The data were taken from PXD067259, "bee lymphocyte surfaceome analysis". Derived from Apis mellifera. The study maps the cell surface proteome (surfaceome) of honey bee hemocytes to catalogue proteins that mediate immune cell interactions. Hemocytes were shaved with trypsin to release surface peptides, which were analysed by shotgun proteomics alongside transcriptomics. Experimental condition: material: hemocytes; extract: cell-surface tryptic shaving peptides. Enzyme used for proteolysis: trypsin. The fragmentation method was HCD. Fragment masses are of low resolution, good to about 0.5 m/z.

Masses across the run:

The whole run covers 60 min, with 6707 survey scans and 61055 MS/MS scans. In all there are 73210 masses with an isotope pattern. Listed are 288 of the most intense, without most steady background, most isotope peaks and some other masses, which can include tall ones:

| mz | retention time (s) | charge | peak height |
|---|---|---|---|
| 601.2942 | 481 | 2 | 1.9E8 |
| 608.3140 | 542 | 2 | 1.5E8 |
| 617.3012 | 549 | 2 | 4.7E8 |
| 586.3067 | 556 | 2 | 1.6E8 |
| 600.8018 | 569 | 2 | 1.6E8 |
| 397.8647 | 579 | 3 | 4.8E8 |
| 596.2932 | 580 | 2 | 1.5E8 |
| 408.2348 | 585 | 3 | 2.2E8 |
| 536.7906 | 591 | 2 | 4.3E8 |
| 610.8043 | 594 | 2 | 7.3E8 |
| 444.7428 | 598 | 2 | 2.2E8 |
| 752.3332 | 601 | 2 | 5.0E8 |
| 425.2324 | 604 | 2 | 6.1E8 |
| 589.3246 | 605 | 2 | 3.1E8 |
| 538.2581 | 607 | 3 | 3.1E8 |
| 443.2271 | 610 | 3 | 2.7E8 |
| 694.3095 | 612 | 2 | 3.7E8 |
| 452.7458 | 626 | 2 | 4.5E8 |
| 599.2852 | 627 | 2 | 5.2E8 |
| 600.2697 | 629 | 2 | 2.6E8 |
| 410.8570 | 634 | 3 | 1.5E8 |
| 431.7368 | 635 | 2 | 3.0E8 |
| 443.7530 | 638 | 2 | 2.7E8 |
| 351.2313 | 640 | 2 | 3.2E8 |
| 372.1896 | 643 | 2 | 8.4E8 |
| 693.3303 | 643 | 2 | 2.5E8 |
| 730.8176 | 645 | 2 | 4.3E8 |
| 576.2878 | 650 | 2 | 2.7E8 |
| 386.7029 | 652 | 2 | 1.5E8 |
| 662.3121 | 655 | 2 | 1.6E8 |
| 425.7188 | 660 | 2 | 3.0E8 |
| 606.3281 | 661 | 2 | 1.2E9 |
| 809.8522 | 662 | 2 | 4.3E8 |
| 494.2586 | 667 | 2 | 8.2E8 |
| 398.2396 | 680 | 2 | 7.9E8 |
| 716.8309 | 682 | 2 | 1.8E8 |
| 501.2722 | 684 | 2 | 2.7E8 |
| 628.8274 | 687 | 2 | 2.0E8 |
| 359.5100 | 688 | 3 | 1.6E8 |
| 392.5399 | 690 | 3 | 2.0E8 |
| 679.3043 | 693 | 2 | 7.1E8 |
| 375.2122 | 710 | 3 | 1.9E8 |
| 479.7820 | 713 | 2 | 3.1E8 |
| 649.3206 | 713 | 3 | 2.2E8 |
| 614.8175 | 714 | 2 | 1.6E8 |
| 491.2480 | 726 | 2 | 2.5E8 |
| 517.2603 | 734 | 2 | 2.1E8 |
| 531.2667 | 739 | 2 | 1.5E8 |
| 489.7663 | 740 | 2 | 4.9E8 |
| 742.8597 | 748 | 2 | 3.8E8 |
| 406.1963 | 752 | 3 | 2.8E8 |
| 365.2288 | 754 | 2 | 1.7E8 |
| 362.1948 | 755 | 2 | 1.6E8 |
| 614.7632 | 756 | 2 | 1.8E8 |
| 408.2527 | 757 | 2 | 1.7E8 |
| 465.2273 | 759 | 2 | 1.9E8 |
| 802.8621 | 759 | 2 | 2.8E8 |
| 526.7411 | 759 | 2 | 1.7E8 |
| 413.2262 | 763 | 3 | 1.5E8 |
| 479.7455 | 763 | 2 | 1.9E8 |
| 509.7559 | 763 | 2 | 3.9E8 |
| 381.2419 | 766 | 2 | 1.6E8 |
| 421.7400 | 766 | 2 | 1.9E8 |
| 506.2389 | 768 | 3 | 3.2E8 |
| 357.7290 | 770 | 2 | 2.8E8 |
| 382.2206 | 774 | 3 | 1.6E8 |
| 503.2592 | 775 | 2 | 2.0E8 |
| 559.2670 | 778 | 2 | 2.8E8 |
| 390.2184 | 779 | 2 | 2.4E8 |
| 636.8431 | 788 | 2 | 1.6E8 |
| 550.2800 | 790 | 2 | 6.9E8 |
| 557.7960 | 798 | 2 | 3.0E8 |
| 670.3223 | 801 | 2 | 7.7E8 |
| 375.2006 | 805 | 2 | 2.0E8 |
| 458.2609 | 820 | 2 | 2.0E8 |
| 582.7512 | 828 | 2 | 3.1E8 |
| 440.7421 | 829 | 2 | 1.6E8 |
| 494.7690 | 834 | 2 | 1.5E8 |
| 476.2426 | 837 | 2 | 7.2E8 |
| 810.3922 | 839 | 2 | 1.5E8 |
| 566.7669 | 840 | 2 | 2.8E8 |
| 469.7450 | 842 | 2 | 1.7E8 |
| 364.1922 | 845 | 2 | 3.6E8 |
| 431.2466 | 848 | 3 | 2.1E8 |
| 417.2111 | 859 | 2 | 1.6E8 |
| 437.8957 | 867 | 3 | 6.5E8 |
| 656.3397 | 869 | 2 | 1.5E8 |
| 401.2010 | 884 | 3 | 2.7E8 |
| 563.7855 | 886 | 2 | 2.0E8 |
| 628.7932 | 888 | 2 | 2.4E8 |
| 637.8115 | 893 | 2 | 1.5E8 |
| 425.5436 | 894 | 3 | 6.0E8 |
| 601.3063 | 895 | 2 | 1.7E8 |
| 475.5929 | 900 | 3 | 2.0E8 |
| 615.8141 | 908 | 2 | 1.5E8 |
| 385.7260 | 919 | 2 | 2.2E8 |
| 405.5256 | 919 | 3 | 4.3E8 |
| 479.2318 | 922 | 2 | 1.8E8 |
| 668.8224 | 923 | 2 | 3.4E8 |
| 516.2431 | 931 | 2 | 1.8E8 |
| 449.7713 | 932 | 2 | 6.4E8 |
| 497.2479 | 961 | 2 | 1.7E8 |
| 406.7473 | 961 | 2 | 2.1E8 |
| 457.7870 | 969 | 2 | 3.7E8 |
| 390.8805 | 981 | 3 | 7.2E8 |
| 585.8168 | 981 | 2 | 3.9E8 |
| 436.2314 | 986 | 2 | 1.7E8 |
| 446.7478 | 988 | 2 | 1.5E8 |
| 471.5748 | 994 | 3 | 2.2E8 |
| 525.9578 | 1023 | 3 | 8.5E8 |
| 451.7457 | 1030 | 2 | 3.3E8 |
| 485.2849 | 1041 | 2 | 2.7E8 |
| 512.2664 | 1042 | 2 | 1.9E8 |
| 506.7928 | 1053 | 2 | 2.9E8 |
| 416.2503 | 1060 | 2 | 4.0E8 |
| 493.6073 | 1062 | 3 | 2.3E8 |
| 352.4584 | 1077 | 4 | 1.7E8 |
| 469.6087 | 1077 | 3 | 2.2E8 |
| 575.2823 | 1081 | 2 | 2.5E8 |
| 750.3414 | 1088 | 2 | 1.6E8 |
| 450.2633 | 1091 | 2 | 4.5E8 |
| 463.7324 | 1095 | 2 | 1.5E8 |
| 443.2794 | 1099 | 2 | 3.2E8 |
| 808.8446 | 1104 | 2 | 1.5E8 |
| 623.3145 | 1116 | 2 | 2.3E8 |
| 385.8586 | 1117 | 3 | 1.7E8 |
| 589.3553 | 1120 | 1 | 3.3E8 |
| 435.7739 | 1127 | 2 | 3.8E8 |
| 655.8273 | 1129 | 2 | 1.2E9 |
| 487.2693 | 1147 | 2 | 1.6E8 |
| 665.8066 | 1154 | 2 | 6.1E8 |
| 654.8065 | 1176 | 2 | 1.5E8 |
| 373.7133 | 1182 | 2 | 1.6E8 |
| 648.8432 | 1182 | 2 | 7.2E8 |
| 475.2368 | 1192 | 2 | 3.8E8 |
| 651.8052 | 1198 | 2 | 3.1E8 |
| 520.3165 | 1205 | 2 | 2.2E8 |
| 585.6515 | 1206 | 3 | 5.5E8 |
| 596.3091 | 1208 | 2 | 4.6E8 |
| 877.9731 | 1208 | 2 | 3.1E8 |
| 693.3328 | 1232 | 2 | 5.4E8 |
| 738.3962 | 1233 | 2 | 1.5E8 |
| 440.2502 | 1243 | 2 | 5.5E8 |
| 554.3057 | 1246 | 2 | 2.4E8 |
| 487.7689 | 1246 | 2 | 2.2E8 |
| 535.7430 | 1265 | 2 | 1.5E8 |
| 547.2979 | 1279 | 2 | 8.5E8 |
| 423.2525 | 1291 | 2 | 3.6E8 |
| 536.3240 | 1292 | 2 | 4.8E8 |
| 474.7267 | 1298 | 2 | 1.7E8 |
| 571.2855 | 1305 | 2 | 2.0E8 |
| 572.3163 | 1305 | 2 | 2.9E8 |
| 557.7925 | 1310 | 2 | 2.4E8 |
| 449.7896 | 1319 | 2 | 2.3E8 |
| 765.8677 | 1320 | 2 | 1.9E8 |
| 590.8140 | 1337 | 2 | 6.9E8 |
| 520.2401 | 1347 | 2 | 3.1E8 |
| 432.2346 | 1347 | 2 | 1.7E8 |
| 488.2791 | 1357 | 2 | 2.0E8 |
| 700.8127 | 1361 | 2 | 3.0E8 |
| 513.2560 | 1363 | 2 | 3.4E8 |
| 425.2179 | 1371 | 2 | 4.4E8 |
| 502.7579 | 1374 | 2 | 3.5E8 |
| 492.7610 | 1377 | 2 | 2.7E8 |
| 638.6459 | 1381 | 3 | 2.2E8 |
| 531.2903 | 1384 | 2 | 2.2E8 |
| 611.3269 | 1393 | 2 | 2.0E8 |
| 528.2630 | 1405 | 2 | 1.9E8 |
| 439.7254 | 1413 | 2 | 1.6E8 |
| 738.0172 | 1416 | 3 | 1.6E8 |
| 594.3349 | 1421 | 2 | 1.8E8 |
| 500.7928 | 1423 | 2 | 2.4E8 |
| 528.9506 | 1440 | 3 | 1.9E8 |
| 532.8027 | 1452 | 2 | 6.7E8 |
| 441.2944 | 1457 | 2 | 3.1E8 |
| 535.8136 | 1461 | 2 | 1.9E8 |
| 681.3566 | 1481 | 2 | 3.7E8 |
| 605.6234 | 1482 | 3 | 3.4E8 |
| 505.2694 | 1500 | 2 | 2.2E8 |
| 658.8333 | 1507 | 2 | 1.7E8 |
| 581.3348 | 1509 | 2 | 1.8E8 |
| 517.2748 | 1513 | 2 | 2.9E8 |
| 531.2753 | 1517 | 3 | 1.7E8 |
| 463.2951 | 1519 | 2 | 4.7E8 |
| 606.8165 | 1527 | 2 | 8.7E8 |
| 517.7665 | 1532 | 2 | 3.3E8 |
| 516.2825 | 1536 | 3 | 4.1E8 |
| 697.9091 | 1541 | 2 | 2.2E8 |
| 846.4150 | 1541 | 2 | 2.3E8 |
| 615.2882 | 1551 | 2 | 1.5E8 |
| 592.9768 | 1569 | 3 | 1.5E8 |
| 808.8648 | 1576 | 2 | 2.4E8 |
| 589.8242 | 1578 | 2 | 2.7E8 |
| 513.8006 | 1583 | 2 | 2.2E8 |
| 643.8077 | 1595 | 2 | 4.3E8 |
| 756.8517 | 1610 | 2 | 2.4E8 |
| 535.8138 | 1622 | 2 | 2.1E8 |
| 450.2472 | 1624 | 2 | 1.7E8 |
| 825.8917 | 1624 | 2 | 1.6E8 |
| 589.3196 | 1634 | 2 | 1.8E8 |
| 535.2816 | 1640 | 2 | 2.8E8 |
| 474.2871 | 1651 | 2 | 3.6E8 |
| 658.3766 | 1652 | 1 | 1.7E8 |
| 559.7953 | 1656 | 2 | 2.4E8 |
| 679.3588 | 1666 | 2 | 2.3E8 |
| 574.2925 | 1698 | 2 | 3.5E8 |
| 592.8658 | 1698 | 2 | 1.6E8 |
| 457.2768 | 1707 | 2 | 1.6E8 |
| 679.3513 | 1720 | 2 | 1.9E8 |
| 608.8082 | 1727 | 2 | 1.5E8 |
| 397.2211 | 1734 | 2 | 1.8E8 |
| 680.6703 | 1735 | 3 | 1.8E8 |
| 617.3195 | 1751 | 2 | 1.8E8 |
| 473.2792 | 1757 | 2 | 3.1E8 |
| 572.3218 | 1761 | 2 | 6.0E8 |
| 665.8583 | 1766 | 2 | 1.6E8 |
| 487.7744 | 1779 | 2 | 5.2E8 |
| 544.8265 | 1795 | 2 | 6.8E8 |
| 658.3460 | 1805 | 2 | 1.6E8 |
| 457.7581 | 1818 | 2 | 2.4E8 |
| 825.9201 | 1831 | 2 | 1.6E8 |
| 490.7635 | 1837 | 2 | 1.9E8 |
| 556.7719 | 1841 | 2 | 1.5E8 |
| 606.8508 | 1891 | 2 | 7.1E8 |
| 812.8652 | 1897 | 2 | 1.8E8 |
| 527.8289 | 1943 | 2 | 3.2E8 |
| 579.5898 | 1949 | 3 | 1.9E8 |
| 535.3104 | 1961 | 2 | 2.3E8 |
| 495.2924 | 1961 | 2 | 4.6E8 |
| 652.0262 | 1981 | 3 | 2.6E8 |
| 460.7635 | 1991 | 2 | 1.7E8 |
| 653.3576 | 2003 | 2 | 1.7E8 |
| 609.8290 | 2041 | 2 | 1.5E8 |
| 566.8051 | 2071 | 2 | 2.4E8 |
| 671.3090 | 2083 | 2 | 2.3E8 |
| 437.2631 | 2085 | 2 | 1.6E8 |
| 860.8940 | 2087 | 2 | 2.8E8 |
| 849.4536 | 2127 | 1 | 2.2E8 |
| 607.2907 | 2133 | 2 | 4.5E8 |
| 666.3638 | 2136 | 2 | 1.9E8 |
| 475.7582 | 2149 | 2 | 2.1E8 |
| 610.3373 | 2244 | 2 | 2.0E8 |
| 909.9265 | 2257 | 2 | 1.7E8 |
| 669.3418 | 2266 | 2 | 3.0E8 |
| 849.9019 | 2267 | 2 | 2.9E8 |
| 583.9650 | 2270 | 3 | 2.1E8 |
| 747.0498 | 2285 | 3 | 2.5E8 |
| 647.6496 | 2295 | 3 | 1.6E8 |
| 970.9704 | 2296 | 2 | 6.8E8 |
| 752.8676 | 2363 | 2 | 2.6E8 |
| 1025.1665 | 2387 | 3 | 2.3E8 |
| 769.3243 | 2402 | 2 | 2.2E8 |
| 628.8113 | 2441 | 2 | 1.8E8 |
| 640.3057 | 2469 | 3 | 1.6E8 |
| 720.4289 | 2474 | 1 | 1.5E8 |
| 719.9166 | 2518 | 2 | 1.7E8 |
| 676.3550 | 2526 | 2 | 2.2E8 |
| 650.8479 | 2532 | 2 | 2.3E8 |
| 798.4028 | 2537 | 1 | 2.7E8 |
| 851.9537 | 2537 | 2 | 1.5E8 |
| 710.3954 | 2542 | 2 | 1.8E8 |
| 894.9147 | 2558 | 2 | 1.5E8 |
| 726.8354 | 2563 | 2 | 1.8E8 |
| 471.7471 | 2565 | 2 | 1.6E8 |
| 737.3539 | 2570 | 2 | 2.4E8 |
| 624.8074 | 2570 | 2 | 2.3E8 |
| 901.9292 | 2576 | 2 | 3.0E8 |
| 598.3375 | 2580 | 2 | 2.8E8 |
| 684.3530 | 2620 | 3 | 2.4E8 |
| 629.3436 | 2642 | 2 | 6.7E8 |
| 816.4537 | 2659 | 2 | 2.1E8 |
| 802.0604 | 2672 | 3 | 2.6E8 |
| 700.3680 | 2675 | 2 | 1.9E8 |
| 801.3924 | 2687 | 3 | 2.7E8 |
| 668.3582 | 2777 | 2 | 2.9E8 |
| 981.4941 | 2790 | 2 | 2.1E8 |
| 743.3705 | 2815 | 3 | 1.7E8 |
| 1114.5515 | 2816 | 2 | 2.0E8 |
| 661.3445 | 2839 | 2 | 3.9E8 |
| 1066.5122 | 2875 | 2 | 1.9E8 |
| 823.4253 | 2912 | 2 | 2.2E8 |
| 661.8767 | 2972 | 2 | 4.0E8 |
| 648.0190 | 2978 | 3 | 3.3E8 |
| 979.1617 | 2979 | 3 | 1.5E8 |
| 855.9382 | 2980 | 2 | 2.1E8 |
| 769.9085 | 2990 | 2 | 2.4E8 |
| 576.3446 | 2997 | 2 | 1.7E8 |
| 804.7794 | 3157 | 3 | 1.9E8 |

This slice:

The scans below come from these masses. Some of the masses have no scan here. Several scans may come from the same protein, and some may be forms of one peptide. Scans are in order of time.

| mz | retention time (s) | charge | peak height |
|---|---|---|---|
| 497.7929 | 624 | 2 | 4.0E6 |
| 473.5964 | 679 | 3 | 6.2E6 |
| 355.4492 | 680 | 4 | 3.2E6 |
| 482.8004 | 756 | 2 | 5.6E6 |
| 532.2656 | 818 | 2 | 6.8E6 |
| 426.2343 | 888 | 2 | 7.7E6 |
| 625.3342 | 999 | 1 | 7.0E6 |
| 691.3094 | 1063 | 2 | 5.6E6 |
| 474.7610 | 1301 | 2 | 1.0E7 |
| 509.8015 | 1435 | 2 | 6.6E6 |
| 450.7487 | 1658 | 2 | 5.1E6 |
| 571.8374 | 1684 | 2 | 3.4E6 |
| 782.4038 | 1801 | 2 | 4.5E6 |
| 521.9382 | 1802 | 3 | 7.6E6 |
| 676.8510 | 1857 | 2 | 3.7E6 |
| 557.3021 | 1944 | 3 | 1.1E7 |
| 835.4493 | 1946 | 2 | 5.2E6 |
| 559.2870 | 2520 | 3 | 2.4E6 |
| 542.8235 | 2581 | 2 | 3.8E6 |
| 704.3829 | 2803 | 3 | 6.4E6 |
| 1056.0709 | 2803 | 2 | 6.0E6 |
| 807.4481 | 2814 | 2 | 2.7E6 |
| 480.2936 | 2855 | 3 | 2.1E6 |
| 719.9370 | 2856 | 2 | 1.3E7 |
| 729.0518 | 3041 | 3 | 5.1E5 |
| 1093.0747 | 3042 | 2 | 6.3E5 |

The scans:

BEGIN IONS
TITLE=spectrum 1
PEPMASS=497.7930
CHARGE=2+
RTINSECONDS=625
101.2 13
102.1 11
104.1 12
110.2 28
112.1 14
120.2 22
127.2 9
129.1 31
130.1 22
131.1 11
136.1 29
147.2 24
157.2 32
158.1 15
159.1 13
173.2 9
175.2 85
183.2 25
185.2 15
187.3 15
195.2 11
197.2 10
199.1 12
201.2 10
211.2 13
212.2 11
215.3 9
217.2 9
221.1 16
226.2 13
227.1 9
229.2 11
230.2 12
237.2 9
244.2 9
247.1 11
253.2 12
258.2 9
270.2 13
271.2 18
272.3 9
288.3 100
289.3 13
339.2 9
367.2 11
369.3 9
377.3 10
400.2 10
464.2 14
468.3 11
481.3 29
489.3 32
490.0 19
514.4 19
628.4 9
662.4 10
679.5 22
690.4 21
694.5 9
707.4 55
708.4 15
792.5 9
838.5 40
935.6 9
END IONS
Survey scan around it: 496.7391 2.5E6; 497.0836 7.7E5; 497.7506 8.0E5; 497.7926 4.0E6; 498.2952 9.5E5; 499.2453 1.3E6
Marked peaks: y1 at 175.2 | y2 at 288.3 | y4 at 514.4 | y5 at 628.4 | y7 at 838.5 | b3 at 367.2 | b4 at 481.3 | b6 at 707.4 | y1-H2O at 157.2 | y2-H2O at 270.2 | y2-NH3 at 271.2 | y3-NH3 at 400.2 | b2-NH3 at 237.2 | b6-NH3 at 690.4 | a1 at 129.1 | a2 at 226.2 | a3 at 339.2 | b6 isotope at 708.4
What it could be:
1. RPINPEIR, 99%

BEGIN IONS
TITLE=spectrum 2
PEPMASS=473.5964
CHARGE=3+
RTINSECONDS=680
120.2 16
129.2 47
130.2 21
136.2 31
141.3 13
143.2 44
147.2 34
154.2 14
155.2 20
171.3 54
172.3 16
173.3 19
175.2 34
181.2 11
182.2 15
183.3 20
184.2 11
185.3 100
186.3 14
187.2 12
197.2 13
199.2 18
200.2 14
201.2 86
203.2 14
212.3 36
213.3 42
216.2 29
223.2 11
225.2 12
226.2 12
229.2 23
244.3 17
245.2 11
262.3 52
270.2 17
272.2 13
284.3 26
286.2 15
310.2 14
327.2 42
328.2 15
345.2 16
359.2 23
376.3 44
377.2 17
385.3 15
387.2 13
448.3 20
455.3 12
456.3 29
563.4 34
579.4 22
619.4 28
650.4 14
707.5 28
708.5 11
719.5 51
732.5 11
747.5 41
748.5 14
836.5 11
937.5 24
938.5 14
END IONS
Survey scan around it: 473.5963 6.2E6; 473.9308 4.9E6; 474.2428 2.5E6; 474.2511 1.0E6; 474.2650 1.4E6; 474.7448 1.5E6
Marked peaks: y1 at 147.2 | y3 at 385.3 | y5 at 579.4 | y6 at 650.4 | y7 at 707.5 | y8 at 836.5 | y9 at 937.5 | b2 at 213.3 | y1-H2O at 129.2 | b8-H2O++ at 376.3 | a2 at 185.3 | y2 or b3 at 284.3 | y7 isotope at 708.5 | y9 isotope at 938.5
What it could be:
1. LVAVVTEGAGHTHK, 99%

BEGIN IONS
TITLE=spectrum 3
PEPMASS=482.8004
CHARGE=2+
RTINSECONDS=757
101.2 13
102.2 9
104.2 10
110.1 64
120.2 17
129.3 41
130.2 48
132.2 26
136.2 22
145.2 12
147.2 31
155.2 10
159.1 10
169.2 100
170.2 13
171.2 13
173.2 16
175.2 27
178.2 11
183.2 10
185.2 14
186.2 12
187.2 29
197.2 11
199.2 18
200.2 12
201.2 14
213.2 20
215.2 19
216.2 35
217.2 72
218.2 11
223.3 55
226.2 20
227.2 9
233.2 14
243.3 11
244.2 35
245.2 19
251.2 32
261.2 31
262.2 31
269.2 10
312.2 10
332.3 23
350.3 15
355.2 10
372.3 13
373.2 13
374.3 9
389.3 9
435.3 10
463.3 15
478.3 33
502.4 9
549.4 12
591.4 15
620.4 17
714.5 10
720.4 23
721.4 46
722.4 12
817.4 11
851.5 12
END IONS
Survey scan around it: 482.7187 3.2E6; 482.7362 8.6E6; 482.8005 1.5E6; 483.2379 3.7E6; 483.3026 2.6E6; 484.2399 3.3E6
Marked peaks: y1 at 147.2 | y2 at 261.2 | y3 at 389.3 | y4 at 502.4 | y6 at 714.5 | b2 at 251.2 | b3 at 350.3 | b4 at 463.3 | y1-H2O at 129.3 | y3-NH3 at 372.3 | b2-H2O at 233.2 | b3-H2O at 332.3 | a2 at 223.3
What it could be:
1. HIVILQNK, 99%

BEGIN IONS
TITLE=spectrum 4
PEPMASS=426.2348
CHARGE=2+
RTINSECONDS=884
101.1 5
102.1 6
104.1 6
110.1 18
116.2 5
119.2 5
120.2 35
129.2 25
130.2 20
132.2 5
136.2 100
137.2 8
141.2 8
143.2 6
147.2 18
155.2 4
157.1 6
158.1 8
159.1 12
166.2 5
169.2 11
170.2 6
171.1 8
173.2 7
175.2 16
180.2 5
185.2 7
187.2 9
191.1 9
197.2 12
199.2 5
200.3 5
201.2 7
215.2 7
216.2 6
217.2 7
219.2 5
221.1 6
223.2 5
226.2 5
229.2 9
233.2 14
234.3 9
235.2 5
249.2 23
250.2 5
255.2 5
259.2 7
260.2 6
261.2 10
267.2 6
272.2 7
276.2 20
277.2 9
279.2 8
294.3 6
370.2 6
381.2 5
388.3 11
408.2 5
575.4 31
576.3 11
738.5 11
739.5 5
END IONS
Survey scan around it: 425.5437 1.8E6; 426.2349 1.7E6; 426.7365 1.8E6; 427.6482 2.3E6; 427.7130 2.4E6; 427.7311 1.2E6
Marked peaks: y1 at 175.2 | y2 at 276.2 | y5 at 575.4 | y6 at 738.5 | b2 at 277.2 | y1-H2O at 157.1 | y1-NH3 at 158.1 | y3-NH3 at 388.3 | y5-H2O++ at 279.2 | a2 at 249.2 | Imm-Y at 136.2 | y6 isotope at 739.5
What it could be:
1. LYGIETR, 75%

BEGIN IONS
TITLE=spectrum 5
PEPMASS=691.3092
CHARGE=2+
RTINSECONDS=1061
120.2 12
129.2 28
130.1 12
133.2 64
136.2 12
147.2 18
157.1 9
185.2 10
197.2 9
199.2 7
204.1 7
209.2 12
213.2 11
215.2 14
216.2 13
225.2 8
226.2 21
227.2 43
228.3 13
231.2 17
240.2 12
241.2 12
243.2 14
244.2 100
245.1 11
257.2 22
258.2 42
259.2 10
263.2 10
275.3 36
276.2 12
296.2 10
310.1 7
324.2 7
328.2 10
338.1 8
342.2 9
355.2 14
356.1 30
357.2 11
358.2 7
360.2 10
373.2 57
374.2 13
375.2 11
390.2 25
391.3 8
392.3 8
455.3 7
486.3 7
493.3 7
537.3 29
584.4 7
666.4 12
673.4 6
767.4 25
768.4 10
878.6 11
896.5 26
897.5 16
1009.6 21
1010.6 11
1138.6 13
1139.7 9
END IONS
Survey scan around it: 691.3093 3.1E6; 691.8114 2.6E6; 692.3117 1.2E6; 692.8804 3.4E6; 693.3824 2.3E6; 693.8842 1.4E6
Marked peaks: y1 at 147.2 | y2 at 275.3 | y3 at 390.2 | y4 at 537.3 | y5 at 666.4 | y6 at 767.4 | y7 at 896.5 | y8 at 1009.6 | y9 at 1138.6 | b2 at 244.2 | b3 at 373.2 | b4 at 486.3 | y1-H2O at 129.2 | y2-H2O at 257.2 | y2-NH3 at 258.2 | b2-H2O at 226.2 | b2-NH3 at 227.2 | b3-H2O at 355.2 | b3-NH3 at 356.1 | Imm-F at 120.2 | b3 isotope at 374.2 | y3 isotope at 391.3 | y6 isotope at 768.4 | y7 isotope at 897.5 | y8 isotope at 1010.6 | y9 isotope at 1139.7
What it could be:
1. DQEIETEFDQK, 99%

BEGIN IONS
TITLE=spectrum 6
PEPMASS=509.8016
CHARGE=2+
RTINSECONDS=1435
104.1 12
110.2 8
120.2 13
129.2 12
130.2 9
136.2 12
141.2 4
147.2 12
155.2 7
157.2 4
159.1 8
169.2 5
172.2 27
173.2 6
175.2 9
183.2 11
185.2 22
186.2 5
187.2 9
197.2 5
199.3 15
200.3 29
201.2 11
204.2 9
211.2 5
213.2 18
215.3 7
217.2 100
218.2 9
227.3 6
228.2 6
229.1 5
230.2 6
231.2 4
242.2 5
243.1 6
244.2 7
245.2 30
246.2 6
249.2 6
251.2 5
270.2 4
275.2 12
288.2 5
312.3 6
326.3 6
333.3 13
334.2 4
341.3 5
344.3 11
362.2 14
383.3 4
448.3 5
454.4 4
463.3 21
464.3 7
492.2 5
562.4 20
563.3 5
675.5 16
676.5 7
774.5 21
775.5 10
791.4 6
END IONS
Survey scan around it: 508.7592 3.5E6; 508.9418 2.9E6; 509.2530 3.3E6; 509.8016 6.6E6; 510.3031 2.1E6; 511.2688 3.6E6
Marked peaks: y1 at 147.2 | y2 at 204.2 | y3 at 275.2 | y4 at 362.2 | y5 at 463.3 | y6 at 562.4 | y7 at 675.5 | y8 at 774.5 | b2 at 245.2 | b3 at 344.3 | y2-NH3 at 187.2 | b2-H2O at 227.3 | b3-H2O at 326.3 | a2 at 217.2 | y5 isotope at 464.3 | y6 isotope at 563.3 | y7 isotope at 676.5 | y8 isotope at 775.5
What it could be:
1. MIVLVTSAGK, 99%

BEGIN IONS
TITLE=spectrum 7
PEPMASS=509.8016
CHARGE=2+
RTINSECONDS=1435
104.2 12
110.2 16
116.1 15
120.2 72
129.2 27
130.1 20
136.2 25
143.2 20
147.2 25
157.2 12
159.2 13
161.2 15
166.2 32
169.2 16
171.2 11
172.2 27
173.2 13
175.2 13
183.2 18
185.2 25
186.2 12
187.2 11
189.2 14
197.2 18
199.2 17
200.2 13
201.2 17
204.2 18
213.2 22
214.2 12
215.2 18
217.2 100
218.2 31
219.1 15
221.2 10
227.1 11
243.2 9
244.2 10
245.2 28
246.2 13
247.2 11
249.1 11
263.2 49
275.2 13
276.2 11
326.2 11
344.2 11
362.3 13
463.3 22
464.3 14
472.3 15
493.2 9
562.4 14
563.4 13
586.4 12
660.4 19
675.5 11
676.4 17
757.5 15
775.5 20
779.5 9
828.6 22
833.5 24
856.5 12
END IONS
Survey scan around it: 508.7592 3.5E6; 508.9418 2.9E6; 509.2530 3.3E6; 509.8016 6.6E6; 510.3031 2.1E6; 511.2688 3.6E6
Same precursor as scan 6 and at about the same time. Shared peaks include that scan's b3, y1, y2, y3, y4, y5, y6 and y7.
Marked peaks: y1 at 147.2 | y2 at 204.2 | y3 at 275.2 | y4 at 362.3 | y5 at 463.3 | y6 at 562.4 | y7 at 675.5 | b2 at 245.2 | b3 at 344.2 | y1-H2O at 129.2 | b2-H2O at 227.1 | b3-H2O at 326.2 | a2 at 217.2
What it could be:
1. MIVLVTSAGK, 99%

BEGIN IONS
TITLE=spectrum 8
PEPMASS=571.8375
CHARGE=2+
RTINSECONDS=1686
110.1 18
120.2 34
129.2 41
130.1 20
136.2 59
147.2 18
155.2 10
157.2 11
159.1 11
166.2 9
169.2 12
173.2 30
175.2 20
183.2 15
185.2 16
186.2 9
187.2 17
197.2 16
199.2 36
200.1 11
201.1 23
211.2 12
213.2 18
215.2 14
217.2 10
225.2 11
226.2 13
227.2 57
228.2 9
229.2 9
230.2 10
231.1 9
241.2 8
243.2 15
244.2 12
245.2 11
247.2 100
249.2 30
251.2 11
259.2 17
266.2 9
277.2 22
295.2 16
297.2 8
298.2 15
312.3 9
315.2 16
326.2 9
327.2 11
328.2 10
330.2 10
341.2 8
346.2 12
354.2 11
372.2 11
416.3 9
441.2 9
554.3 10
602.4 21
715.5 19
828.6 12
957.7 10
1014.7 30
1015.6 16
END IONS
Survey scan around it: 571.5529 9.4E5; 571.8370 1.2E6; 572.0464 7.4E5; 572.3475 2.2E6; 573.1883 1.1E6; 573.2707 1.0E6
Marked peaks: y1 at 175.2 | y3 at 416.3 | y4 at 602.4 | y5 at 715.5 | y6 at 828.6 | y7 at 957.7 | y8 at 1014.7 | b2 at 186.2 | b3 at 315.2 | y1-H2O at 157.2 | b2-NH3 at 169.2 | b3-H2O at 297.2 | b3-NH3 at 298.2 | Imm-W at 159.1 | y8 isotope at 1015.6
What it could be:
1. KGEIIWQLR, 90%

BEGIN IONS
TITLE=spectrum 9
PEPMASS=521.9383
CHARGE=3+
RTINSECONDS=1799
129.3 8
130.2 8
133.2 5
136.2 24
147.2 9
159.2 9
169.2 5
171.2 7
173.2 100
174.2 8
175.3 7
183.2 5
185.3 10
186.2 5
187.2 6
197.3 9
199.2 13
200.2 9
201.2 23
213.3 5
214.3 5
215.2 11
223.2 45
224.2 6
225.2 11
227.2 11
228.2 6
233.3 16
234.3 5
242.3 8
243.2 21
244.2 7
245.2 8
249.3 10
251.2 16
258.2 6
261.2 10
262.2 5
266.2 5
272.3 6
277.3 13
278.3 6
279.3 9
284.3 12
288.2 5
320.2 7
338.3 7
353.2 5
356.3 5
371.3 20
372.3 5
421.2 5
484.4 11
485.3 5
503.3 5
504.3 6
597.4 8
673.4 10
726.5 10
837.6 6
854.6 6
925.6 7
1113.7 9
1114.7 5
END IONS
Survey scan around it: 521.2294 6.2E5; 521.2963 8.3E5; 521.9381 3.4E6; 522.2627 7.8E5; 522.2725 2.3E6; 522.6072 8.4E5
Marked peaks: y1 at 147.2 | y2 at 284.3 | y3 at 371.3 | y4 at 484.4 | y5 at 597.4 | y6 at 726.5 | y7 at 854.6 | y8 at 925.6 | y10 at 1113.7 | b2 at 201.2 | b3 at 288.2 | y1-NH3 at 130.2 | y2-H2O at 266.2 | y3-H2O at 353.2 | y7-NH3 at 837.6 | y12-H2O++ at 673.4 | b2-H2O at 183.2 | a2 at 173.2 | Imm-Y at 136.2 | y3 isotope at 372.3 | y10 isotope at 1114.7
What it could be:
1. SLSYSTAQELISHK, 99%

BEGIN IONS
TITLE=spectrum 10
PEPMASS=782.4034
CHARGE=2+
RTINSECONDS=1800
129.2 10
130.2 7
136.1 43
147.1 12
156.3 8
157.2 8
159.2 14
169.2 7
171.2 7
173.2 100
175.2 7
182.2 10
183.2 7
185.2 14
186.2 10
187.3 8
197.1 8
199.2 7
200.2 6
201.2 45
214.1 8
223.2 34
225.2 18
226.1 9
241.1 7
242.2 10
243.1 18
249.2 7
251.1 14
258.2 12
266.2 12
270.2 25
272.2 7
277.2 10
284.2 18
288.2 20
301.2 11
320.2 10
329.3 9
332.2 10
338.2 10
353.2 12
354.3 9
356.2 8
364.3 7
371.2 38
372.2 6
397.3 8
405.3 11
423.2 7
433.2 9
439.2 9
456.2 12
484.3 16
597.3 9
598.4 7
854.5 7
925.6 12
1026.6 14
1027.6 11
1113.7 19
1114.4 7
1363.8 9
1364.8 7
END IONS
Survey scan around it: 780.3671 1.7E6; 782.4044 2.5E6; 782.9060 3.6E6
The same neutral mass as scan 9, in a different charge state and at about the same time. Recurring here: scan 9's y1, y2, y3, y4, y5, y7, y8 and y10.
Marked peaks: y1 at 147.1 | y2 at 284.2 | y3 at 371.2 | y4 at 484.3 | y5 at 597.3 | y7 at 854.5 | y8 at 925.6 | y9 at 1026.6 | y10 at 1113.7 | y12 at 1363.8 | b2 at 201.2 | b3 at 288.2 | y1-H2O at 129.2 | y2-H2O at 266.2 | y3-H2O at 353.2 | b3-H2O at 270.2 | b4-H2O at 433.2 | a2 at 173.2 | a4 at 423.2 | Imm-Y at 136.1 | y3 isotope at 372.2 | y9 isotope at 1027.6 | y12 isotope at 1364.8
What it could be:
1. SLSYSTAQELISHK, 99%

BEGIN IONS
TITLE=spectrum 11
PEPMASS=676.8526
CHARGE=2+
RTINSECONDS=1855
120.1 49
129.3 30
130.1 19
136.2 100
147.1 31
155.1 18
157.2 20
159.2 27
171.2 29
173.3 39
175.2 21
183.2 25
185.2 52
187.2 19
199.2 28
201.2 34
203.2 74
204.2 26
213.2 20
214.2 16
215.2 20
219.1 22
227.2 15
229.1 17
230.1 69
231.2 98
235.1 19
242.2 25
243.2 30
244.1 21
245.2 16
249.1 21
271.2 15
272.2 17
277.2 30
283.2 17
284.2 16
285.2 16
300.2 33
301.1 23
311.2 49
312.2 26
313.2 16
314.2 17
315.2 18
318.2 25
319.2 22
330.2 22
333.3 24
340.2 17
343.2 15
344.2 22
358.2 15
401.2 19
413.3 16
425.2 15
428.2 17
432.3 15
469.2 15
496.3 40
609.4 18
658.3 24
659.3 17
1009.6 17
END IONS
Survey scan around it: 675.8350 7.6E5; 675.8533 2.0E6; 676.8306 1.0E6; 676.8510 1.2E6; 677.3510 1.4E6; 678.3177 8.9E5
Marked peaks: y1 at 147.1 | y2 at 204.2 | y3 at 333.3 | y4 at 496.3 | y5 at 609.4 | y9 at 1009.6 | b2 at 231.2 | b3 at 344.2 | y1-H2O at 129.3 | y2-NH3 at 187.2 | y3-H2O at 315.2 | b2-H2O at 213.2 | a2 at 203.2 | Imm-Y at 136.2
What it could be:
1. TEIASLELYEGK, 90%

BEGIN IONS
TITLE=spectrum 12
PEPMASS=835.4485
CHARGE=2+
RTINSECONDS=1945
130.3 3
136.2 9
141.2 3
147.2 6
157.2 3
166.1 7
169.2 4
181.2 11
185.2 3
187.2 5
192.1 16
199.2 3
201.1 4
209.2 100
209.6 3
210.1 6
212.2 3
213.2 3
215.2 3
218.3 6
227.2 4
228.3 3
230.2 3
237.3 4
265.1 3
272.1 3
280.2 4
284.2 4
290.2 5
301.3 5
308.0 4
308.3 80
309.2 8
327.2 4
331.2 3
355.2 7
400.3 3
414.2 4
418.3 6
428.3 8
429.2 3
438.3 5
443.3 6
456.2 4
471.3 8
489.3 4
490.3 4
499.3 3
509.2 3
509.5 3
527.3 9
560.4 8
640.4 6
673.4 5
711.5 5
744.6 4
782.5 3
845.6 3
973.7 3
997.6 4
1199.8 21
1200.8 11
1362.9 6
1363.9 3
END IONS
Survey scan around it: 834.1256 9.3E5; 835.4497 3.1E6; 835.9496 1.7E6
Marked peaks: y1 at 147.2 | y2 at 218.3 | y3 at 331.2 | y4 at 418.3 | y5 at 489.3 | y6 at 560.4 | y7 at 673.4 | y8 at 744.6 | y9 at 845.6 | y11 at 973.7 | y13 at 1199.8 | y14 at 1362.9 | b2 at 209.2 | b3 at 308.3 | b4 at 471.3 | b10 at 997.6 | y2-NH3 at 201.1 | y4-H2O at 400.3 | b2-NH3 at 192.1 | b3-H2O at 290.2 | a2 at 181.2 | a3 at 280.2 | a4 at 443.3 | Imm-Y at 136.2 | y13 isotope at 1200.8 | y14 isotope at 1363.9
What it could be:
1. AHVYPEGATAIAASLAK, 99%

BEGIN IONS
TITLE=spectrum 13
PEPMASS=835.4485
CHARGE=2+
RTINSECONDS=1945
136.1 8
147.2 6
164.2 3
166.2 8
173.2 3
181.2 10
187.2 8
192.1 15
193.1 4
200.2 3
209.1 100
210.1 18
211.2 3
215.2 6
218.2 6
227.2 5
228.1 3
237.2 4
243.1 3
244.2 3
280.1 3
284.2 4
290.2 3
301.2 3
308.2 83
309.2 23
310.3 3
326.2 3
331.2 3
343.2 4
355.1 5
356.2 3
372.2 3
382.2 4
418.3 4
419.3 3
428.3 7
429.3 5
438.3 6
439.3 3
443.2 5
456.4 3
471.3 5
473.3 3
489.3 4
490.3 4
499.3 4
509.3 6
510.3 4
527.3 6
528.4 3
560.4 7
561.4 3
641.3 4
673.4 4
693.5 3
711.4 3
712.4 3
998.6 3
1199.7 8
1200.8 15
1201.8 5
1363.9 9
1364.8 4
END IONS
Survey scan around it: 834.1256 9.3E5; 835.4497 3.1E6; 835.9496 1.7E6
The same precursor as scan 12 and at about the same time. The peaks in common include that scan's b4, y1, y2, y3, y4, y5, y6 and y13.
Marked peaks: y1 at 147.2 | y2 at 218.2 | y3 at 331.2 | y4 at 418.3 | y5 at 489.3 | y6 at 560.4 | y13 at 1199.7 | b2 at 209.1 | b3 at 308.2 | b4 at 471.3 | y2-H2O at 200.2 | b2-NH3 at 192.1 | b3-H2O at 290.2 | a2 at 181.2 | a4 at 443.2 | Imm-Y at 136.1 | y6 isotope at 561.4
What it could be:
1. AHVYPEGATAIAASLAK, 99%

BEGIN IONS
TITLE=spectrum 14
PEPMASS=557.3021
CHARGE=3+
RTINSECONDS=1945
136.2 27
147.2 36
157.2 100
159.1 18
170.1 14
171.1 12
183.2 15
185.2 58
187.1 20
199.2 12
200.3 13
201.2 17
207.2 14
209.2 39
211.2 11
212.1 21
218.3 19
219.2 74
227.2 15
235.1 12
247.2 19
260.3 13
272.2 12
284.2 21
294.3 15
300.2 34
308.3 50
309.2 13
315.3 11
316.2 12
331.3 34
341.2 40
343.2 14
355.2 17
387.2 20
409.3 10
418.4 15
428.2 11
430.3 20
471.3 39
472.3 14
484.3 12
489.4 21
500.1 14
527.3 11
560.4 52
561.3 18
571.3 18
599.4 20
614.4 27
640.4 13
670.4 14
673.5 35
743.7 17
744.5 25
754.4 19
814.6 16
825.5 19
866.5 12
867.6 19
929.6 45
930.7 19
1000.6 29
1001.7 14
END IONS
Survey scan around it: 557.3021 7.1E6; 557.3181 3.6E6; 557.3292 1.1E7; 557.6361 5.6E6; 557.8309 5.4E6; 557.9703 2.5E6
Same neutral mass as scan 12, at another charge and at about the same time. Recurring here: scan 12's y1, y2, y3, y4, y5, y6, y7 and y8.
Marked peaks: y1 at 147.2 | y2 at 218.3 | y3 at 331.3 | y4 at 418.4 | y5 at 489.4 | y6 at 560.4 | y7 at 673.5 | y8 at 744.5 | b2 at 209.2 | b3 at 308.3 | b4 at 471.3 | b7 at 754.4 | b8 at 825.5 | b14++ at 670.4 | y2-NH3 at 201.2 | Imm-Y at 136.2 | y6 isotope at 561.3
What it could be:
1. AHVYPEGATAIAASLAK, 99%

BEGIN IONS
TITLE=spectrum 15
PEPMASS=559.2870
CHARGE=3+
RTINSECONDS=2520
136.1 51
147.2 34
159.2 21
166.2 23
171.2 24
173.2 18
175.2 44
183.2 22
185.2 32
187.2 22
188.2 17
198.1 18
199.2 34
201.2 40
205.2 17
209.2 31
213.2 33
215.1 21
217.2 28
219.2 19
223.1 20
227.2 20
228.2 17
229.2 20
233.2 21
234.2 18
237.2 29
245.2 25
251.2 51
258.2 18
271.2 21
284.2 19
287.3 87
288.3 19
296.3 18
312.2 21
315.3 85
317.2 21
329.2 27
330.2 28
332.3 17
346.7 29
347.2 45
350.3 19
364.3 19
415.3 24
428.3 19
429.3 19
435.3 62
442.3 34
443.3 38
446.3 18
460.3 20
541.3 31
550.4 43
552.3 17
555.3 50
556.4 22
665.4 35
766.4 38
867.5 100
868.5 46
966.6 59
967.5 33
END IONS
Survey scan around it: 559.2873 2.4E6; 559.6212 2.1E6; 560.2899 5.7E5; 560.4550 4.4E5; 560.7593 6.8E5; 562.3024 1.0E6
Marked peaks: y1 at 175.2 | y2 at 288.3 | y3 at 435.3 | y4 at 550.4 | y5 at 665.4 | y6 at 766.4 | y7 at 867.5 | y8 at 966.6 | y9++ at 552.3 | b3 at 347.2 | b4 at 460.3 | y2-NH3 at 271.2 | b2-H2O at 198.1 | b3-H2O at 329.2 | b3-NH3 at 330.2 | b4-H2O at 442.3 | y7 isotope at 868.5 | y8 isotope at 967.5
What it could be:
1. QSMLLHVTTDDFLR, 99%

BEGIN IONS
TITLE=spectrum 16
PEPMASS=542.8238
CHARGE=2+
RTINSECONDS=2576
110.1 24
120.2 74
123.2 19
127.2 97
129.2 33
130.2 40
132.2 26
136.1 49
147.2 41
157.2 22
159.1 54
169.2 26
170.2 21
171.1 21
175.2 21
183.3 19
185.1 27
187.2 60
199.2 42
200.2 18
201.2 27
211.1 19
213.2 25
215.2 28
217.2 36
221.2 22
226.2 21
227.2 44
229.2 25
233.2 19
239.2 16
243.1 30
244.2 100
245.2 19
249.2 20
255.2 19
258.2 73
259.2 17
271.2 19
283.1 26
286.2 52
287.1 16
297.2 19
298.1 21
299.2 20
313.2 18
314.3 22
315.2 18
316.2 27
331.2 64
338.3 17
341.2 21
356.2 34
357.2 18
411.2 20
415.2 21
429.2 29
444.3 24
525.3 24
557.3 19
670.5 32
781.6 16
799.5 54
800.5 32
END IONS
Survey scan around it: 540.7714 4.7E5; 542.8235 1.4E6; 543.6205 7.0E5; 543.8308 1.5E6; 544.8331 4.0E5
Marked peaks: y1 at 147.2 | y2 at 244.2 | y3 at 331.2 | y4 at 444.3 | y5 at 557.3 | y6 at 670.5 | y7 at 799.5 | b2 at 286.2 | b3 at 415.2 | y1-H2O at 129.2 | y2-H2O at 226.2 | y3-H2O at 313.2 | y7-H2O at 781.6 | a2 at 258.2 | Imm-W at 159.1 | y7 isotope at 800.5
What it could be:
1. VWELLLSPK, 99%

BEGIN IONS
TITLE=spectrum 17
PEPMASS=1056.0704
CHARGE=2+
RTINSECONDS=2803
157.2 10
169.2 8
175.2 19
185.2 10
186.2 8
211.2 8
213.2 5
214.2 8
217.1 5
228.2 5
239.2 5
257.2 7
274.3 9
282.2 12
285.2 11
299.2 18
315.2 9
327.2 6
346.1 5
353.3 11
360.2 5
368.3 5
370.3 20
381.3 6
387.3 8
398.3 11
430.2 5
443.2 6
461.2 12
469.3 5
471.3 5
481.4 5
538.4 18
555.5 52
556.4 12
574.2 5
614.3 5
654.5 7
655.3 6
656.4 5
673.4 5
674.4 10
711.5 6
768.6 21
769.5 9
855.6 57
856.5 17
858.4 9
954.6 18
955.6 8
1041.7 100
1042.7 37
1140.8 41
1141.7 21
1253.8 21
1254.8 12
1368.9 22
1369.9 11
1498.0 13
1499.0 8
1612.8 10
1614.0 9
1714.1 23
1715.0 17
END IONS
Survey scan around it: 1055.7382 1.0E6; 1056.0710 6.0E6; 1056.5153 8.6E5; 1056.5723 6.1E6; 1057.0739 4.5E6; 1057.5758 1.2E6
Marked peaks: y1 at 175.2 | y2 at 274.3 | y3 at 387.3 | y5 at 555.5 | y6 at 654.5 | y7 at 711.5 | y8 at 768.6 | y9 at 855.6 | y10 at 954.6 | y11 at 1041.7 | y12 at 1140.8 | y13 at 1253.8 | y14 at 1368.9 | y15 at 1498.0 | y16 at 1612.8 | y17 at 1714.1 | b2 at 185.2 | b4 at 299.2 | b5 at 398.3 | b7 at 614.3 | b9 at 858.4 | y2-NH3 at 257.2 | y5-NH3 at 538.4 | b4-NH3 at 282.2 | b5-NH3 at 381.3 | b6-H2O at 481.4 | a3 at 214.2 | a6 at 471.3 | a2 or y1-H2O at 157.2 | a5 or y3-NH3 at 370.3 | y5 isotope at 556.4 | y8 isotope at 769.5 | y9 isotope at 856.5 | y10 isotope at 955.6 | y11 isotope at 1042.7 | y12 isotope at 1141.7 | y13 isotope at 1254.8 | y14 isotope at 1369.9 | y15 isotope at 1499.0 | y16 isotope at 1614.0 | y17 isotope at 1715.0
What it could be:
1. ALGGVTDEDLVSVSGGVPAIVR, 99%

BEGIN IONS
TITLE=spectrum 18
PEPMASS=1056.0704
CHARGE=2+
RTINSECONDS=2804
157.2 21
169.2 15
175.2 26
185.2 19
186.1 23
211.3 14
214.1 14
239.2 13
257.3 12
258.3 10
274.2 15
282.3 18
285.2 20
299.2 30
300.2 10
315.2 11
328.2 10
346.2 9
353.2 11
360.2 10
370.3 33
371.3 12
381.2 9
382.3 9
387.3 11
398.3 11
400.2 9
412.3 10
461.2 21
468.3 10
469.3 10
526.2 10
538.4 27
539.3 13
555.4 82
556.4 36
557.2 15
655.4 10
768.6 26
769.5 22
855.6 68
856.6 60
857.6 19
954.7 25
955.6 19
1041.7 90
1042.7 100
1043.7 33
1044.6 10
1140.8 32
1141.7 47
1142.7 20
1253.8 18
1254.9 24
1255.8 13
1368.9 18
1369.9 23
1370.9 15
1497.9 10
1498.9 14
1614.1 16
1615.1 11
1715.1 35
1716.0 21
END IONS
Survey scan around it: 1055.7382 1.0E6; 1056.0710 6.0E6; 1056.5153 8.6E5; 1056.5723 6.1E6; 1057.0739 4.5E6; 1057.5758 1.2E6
Same precursor as scan 17 and at about the same time. Recurring here: scan 17's y8, y9, y10, y11, y12, y13, y14 and y15.
Marked peaks: y1 at 175.2 | y2 at 274.2 | y3 at 387.3 | y5 at 555.4 | y8 at 768.6 | y9 at 855.6 | y10 at 954.7 | y11 at 1041.7 | y12 at 1140.8 | y13 at 1253.8 | y14 at 1368.9 | y15 at 1497.9 | b2 at 185.2 | b4 at 299.2 | b5 at 398.3 | y2-NH3 at 257.3 | y5-NH3 at 538.4 | a3 at 214.1 | a2 or y1-H2O at 157.2 | a5 or y3-NH3 at 370.3 | y5-NH3 isotope at 539.3 | y5 isotope at 556.4 | y10 isotope at 955.6
What it could be:
1. ALGGVTDEDLVSVSGGVPAIVR, 99%

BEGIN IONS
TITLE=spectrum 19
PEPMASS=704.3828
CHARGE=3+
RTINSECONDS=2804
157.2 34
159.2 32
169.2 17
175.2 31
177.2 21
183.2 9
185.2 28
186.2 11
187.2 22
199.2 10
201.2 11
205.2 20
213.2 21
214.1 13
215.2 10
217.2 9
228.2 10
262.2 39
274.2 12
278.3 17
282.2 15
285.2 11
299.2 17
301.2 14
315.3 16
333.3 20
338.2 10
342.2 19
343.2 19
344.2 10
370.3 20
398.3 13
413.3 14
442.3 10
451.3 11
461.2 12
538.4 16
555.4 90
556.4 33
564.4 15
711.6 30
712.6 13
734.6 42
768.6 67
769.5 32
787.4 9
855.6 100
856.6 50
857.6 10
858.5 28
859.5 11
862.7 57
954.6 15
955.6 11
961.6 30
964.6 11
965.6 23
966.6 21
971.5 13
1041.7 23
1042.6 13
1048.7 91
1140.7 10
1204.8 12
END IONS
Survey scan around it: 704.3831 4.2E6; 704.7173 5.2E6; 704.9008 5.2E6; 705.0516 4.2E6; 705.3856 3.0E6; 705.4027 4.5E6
Same neutral mass as scan 17, at another charge and at about the same time. The peaks in common include scan 17's y2, y5, y7, y8, y9, y10, y11 and y12.
Marked peaks: y1 at 175.2 | y2 at 274.2 | y5 at 555.4 | y5++ at 278.3 | y7 at 711.6 | y8 at 768.6 | y9 at 855.6 | y10 at 954.6 | y11 at 1041.7 | y12 at 1140.7 | b2 at 185.2 | b4 at 299.2 | b5 at 398.3 | b9 at 858.5 | b10 at 971.5 | y5-NH3 at 538.4 | a2 or y1-H2O at 157.2 | y3-NH3 or a5 at 370.3 | y5 isotope at 556.4 | y7 isotope at 712.6 | y8 isotope at 769.5 | y9 isotope at 856.6 | b9 isotope at 859.5 | y10 isotope at 955.6 | y11 isotope at 1042.6
What it could be:
1. ALGGVTDEDLVSVSGGVPAIVR, 99%

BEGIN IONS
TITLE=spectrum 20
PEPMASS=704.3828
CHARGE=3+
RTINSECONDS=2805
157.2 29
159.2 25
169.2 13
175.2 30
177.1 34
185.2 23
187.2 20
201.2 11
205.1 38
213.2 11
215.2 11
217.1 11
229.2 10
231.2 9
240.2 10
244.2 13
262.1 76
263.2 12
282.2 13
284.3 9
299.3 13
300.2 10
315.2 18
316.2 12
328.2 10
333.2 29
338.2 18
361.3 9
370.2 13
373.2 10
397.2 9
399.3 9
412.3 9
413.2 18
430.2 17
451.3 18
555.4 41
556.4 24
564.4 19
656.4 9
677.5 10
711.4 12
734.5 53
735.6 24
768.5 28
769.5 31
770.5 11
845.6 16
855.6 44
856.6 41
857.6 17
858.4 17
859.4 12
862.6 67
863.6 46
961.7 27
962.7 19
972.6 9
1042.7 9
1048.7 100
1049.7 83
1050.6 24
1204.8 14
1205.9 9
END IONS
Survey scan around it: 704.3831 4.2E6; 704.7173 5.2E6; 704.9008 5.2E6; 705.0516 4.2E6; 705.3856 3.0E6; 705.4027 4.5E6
Same precursor as scan 19 and at about the same time. Recurring here: that scan's b2, b4, b9, y1, y5, y7, y8 and y9.
Marked peaks: y1 at 175.2 | y5 at 555.4 | y7 at 711.4 | y8 at 768.5 | y9 at 855.6 | b2 at 185.2 | b4 at 299.3 | b9 at 858.4 | a2 or y1-H2O at 157.2 | b9 isotope at 859.4
What it could be:
1. ALGGVTDEDLVSVSGGVPAIVR, 90%

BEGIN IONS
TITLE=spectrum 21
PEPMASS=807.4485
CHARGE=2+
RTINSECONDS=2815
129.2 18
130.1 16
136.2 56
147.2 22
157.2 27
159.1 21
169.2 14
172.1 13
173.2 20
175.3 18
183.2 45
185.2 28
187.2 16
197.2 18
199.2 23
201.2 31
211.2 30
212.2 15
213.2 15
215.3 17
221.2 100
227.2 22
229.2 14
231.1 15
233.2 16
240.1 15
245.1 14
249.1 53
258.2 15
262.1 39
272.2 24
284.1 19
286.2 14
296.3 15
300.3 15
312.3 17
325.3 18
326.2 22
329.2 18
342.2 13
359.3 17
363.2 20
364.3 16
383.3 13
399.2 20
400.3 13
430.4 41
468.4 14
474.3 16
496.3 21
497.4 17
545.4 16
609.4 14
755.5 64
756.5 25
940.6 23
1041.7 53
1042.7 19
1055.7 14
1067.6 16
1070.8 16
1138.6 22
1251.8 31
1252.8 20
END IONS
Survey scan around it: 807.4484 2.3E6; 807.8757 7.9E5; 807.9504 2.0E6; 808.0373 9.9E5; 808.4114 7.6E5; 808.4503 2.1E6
Marked peaks: y1 at 147.2 | y4 at 430.4 | y5 at 545.4 | y7 at 755.5 | y9 at 940.6 | y10 at 1041.7 | y12 at 1251.8 | b2 at 249.1 | b3 at 363.2 | y1-H2O at 129.2 | b2-H2O at 231.1 | a2 at 221.2 | y7 isotope at 756.5 | y10 isotope at 1042.7 | y12 isotope at 1252.8
What it could be:
1. TFNPITGQPLDGLIK, 99%

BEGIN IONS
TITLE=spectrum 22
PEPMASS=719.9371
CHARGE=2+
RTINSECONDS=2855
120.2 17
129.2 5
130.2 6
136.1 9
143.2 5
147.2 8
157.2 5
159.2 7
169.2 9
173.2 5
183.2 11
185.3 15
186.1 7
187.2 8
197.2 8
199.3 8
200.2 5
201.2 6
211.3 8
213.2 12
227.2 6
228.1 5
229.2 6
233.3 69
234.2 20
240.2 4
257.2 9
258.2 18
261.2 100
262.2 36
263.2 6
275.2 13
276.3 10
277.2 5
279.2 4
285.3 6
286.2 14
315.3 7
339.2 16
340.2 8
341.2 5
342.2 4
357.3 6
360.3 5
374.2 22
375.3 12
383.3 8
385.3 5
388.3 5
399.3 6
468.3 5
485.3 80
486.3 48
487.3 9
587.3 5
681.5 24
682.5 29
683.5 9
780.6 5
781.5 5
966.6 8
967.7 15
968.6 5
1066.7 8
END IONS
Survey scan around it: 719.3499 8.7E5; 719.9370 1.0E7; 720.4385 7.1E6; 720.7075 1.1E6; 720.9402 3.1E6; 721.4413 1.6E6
Marked peaks: y1 at 147.2 | y2 at 275.2 | y3 at 388.3 | y4 at 485.3 | y6 at 681.5 | y7 at 780.6 | y9 at 966.6 | b2 at 261.2 | b3 at 374.2 | y1-H2O at 129.2 | y1-NH3 at 130.2 | y2-H2O at 257.2 | y2-NH3 at 258.2 | y4-NH3 at 468.3 | b3-NH3 at 357.3 | a2 at 233.3 | Imm-F at 120.2
What it could be:
1. IFLVGEVPVPIQK, 99%

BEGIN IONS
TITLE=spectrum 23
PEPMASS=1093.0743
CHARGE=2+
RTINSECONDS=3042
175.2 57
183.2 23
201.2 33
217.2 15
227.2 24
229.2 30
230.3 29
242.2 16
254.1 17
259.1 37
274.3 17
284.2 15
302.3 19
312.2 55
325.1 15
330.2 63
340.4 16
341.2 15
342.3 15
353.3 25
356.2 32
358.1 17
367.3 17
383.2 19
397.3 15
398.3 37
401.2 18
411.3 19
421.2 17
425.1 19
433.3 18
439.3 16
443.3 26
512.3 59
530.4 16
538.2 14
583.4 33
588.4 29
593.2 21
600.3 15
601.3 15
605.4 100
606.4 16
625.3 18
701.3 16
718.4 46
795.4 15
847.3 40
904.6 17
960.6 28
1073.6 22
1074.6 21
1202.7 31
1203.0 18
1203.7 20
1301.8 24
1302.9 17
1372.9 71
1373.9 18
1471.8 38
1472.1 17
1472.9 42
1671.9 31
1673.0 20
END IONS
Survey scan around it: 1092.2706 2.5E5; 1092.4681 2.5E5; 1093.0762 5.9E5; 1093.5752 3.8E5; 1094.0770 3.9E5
Marked peaks: y1 at 175.2 | y5 at 605.4 | y6 at 718.4 | y7 at 847.3 | y8 at 960.6 | y9 at 1073.6 | y10 at 1202.7 | y11 at 1301.8 | y12 at 1372.9 | y13 at 1471.8 | y15 at 1671.9 | b2 at 259.1 | b3 at 330.2 | b4 at 443.3 | b6 at 601.3 | y6-NH3 at 701.3 | b3-H2O at 312.2 | b4-H2O at 425.1 | b8-H2O at 795.4 | a3 at 302.3 | y5 isotope at 606.4 | y11 isotope at 1302.9 | y12 isotope at 1373.9 | y15 isotope at 1673.0
What it could be:
1. EEALASIVAVEIIELPMSDR, 99%

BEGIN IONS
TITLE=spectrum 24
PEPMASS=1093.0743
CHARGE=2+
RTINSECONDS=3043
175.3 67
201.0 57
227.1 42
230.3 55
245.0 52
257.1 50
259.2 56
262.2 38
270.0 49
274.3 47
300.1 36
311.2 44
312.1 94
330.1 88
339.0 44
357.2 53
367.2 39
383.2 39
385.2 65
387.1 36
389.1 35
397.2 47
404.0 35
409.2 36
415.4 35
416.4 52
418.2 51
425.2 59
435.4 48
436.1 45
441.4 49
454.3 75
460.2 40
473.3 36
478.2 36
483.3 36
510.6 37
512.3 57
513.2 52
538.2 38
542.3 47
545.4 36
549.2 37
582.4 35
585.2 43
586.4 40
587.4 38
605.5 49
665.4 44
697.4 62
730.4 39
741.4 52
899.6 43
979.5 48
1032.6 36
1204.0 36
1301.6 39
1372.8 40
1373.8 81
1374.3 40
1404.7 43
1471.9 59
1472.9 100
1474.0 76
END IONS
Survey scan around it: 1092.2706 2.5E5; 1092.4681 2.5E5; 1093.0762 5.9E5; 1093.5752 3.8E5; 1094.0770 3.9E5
The same precursor as scan 23 and at about the same time. Recurring here: that scan's b2, b3, y1, y5, y12 and y13.
Marked peaks: y1 at 175.3 | y5 at 605.5 | y12 at 1372.8 | y13 at 1471.9 | b2 at 259.2 | b3 at 330.1
What it could be:
1. EEALASIVAVEIIELPMSDR, 90%

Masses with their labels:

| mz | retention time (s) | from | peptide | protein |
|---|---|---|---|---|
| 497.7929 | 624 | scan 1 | RPINPEIR | ER membrane protein complex subunit 1 (A0A7M7LMY1) |
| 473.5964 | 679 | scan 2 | LVAVVTEGAGHTHK | ER membrane protein complex subunit 1 (A0A7M7LMY1) |
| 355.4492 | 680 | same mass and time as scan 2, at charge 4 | LVAVVTEGAGHTHK | ER membrane protein complex subunit 1 (A0A7M7LMY1) |
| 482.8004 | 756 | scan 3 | HIVILQNK | protein-synthesizing GTPase (A0A7M7GN54) |
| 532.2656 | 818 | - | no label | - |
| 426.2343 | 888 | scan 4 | LYGIETR (uncertain) | ER membrane protein complex subunit 1 (A0A7M7LMY1), if the peptide is right |
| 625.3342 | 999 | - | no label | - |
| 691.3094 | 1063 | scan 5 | DQEIETEFDQK | ER membrane protein complex subunit 1 (A0A7M7LMY1) |
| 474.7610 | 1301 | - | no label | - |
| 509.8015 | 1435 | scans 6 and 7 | MIVLVTSAGK | ER membrane protein complex subunit 1 (A0A7M7LMY1) |
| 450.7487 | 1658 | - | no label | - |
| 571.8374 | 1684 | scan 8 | KGEIIWQLR | ER membrane protein complex subunit 1 (A0A7M7LMY1) |
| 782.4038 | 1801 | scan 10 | SLSYSTAQELISHK | ER membrane protein complex subunit 1 (A0A7M7LMY1) |
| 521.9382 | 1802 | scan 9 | SLSYSTAQELISHK | ER membrane protein complex subunit 1 (A0A7M7LMY1) |
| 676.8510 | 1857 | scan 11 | TEIASLELYEGK | ER membrane protein complex subunit 1 (A0A7M7LMY1) |
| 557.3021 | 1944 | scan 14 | AHVYPEGATAIAASLAK | ER membrane protein complex subunit 1 (A0A7M7LMY1) |
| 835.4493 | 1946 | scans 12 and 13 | AHVYPEGATAIAASLAK | ER membrane protein complex subunit 1 (A0A7M7LMY1) |
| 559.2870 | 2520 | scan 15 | QSMLLHVTTDDFLR | ER membrane protein complex subunit 1 (A0A7M7LMY1) |
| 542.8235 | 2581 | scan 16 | VWELLLSPK | ER membrane protein complex subunit 1 (A0A7M7LMY1) |
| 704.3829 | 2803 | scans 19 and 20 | ALGGVTDEDLVSVSGGVPAIVR | ER membrane protein complex subunit 1 (A0A7M7LMY1) |
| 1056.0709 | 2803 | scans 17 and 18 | ALGGVTDEDLVSVSGGVPAIVR | ER membrane protein complex subunit 1 (A0A7M7LMY1) |
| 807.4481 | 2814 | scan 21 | TFNPITGQPLDGLIK | ER membrane protein complex subunit 1 (A0A7M7LMY1) |
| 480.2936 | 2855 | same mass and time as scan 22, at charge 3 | IFLVGEVPVPIQK | ER membrane protein complex subunit 1 (A0A7M7LMY1) |
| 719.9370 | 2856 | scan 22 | IFLVGEVPVPIQK | ER membrane protein complex subunit 1 (A0A7M7LMY1) |
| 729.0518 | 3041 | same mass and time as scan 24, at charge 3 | EEALASIVAVEIIELPMSDR | ER membrane protein complex subunit 1 (A0A7M7LMY1) |
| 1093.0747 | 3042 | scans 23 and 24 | EEALASIVAVEIIELPMSDR | ER membrane protein complex subunit 1 (A0A7M7LMY1) |

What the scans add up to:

- Scans 1, 2, 5, 6, 7, 8, 9, 10, 11, 12, 13, 14, 15, 16, 17, 18, 19, 20, 21, 22, 23 and 24: 14 peptides of ER membrane protein complex subunit 1 (LOC552077, A0A7M7LMY1). These scans cover residues 114-135, 300-312, 409-439, 496-505, 513-521, 568-582, 589-602, 613-629, 647-669, 706-719, 768-779 and 847-854 of its 956 residues. Scan 4 may belong here too.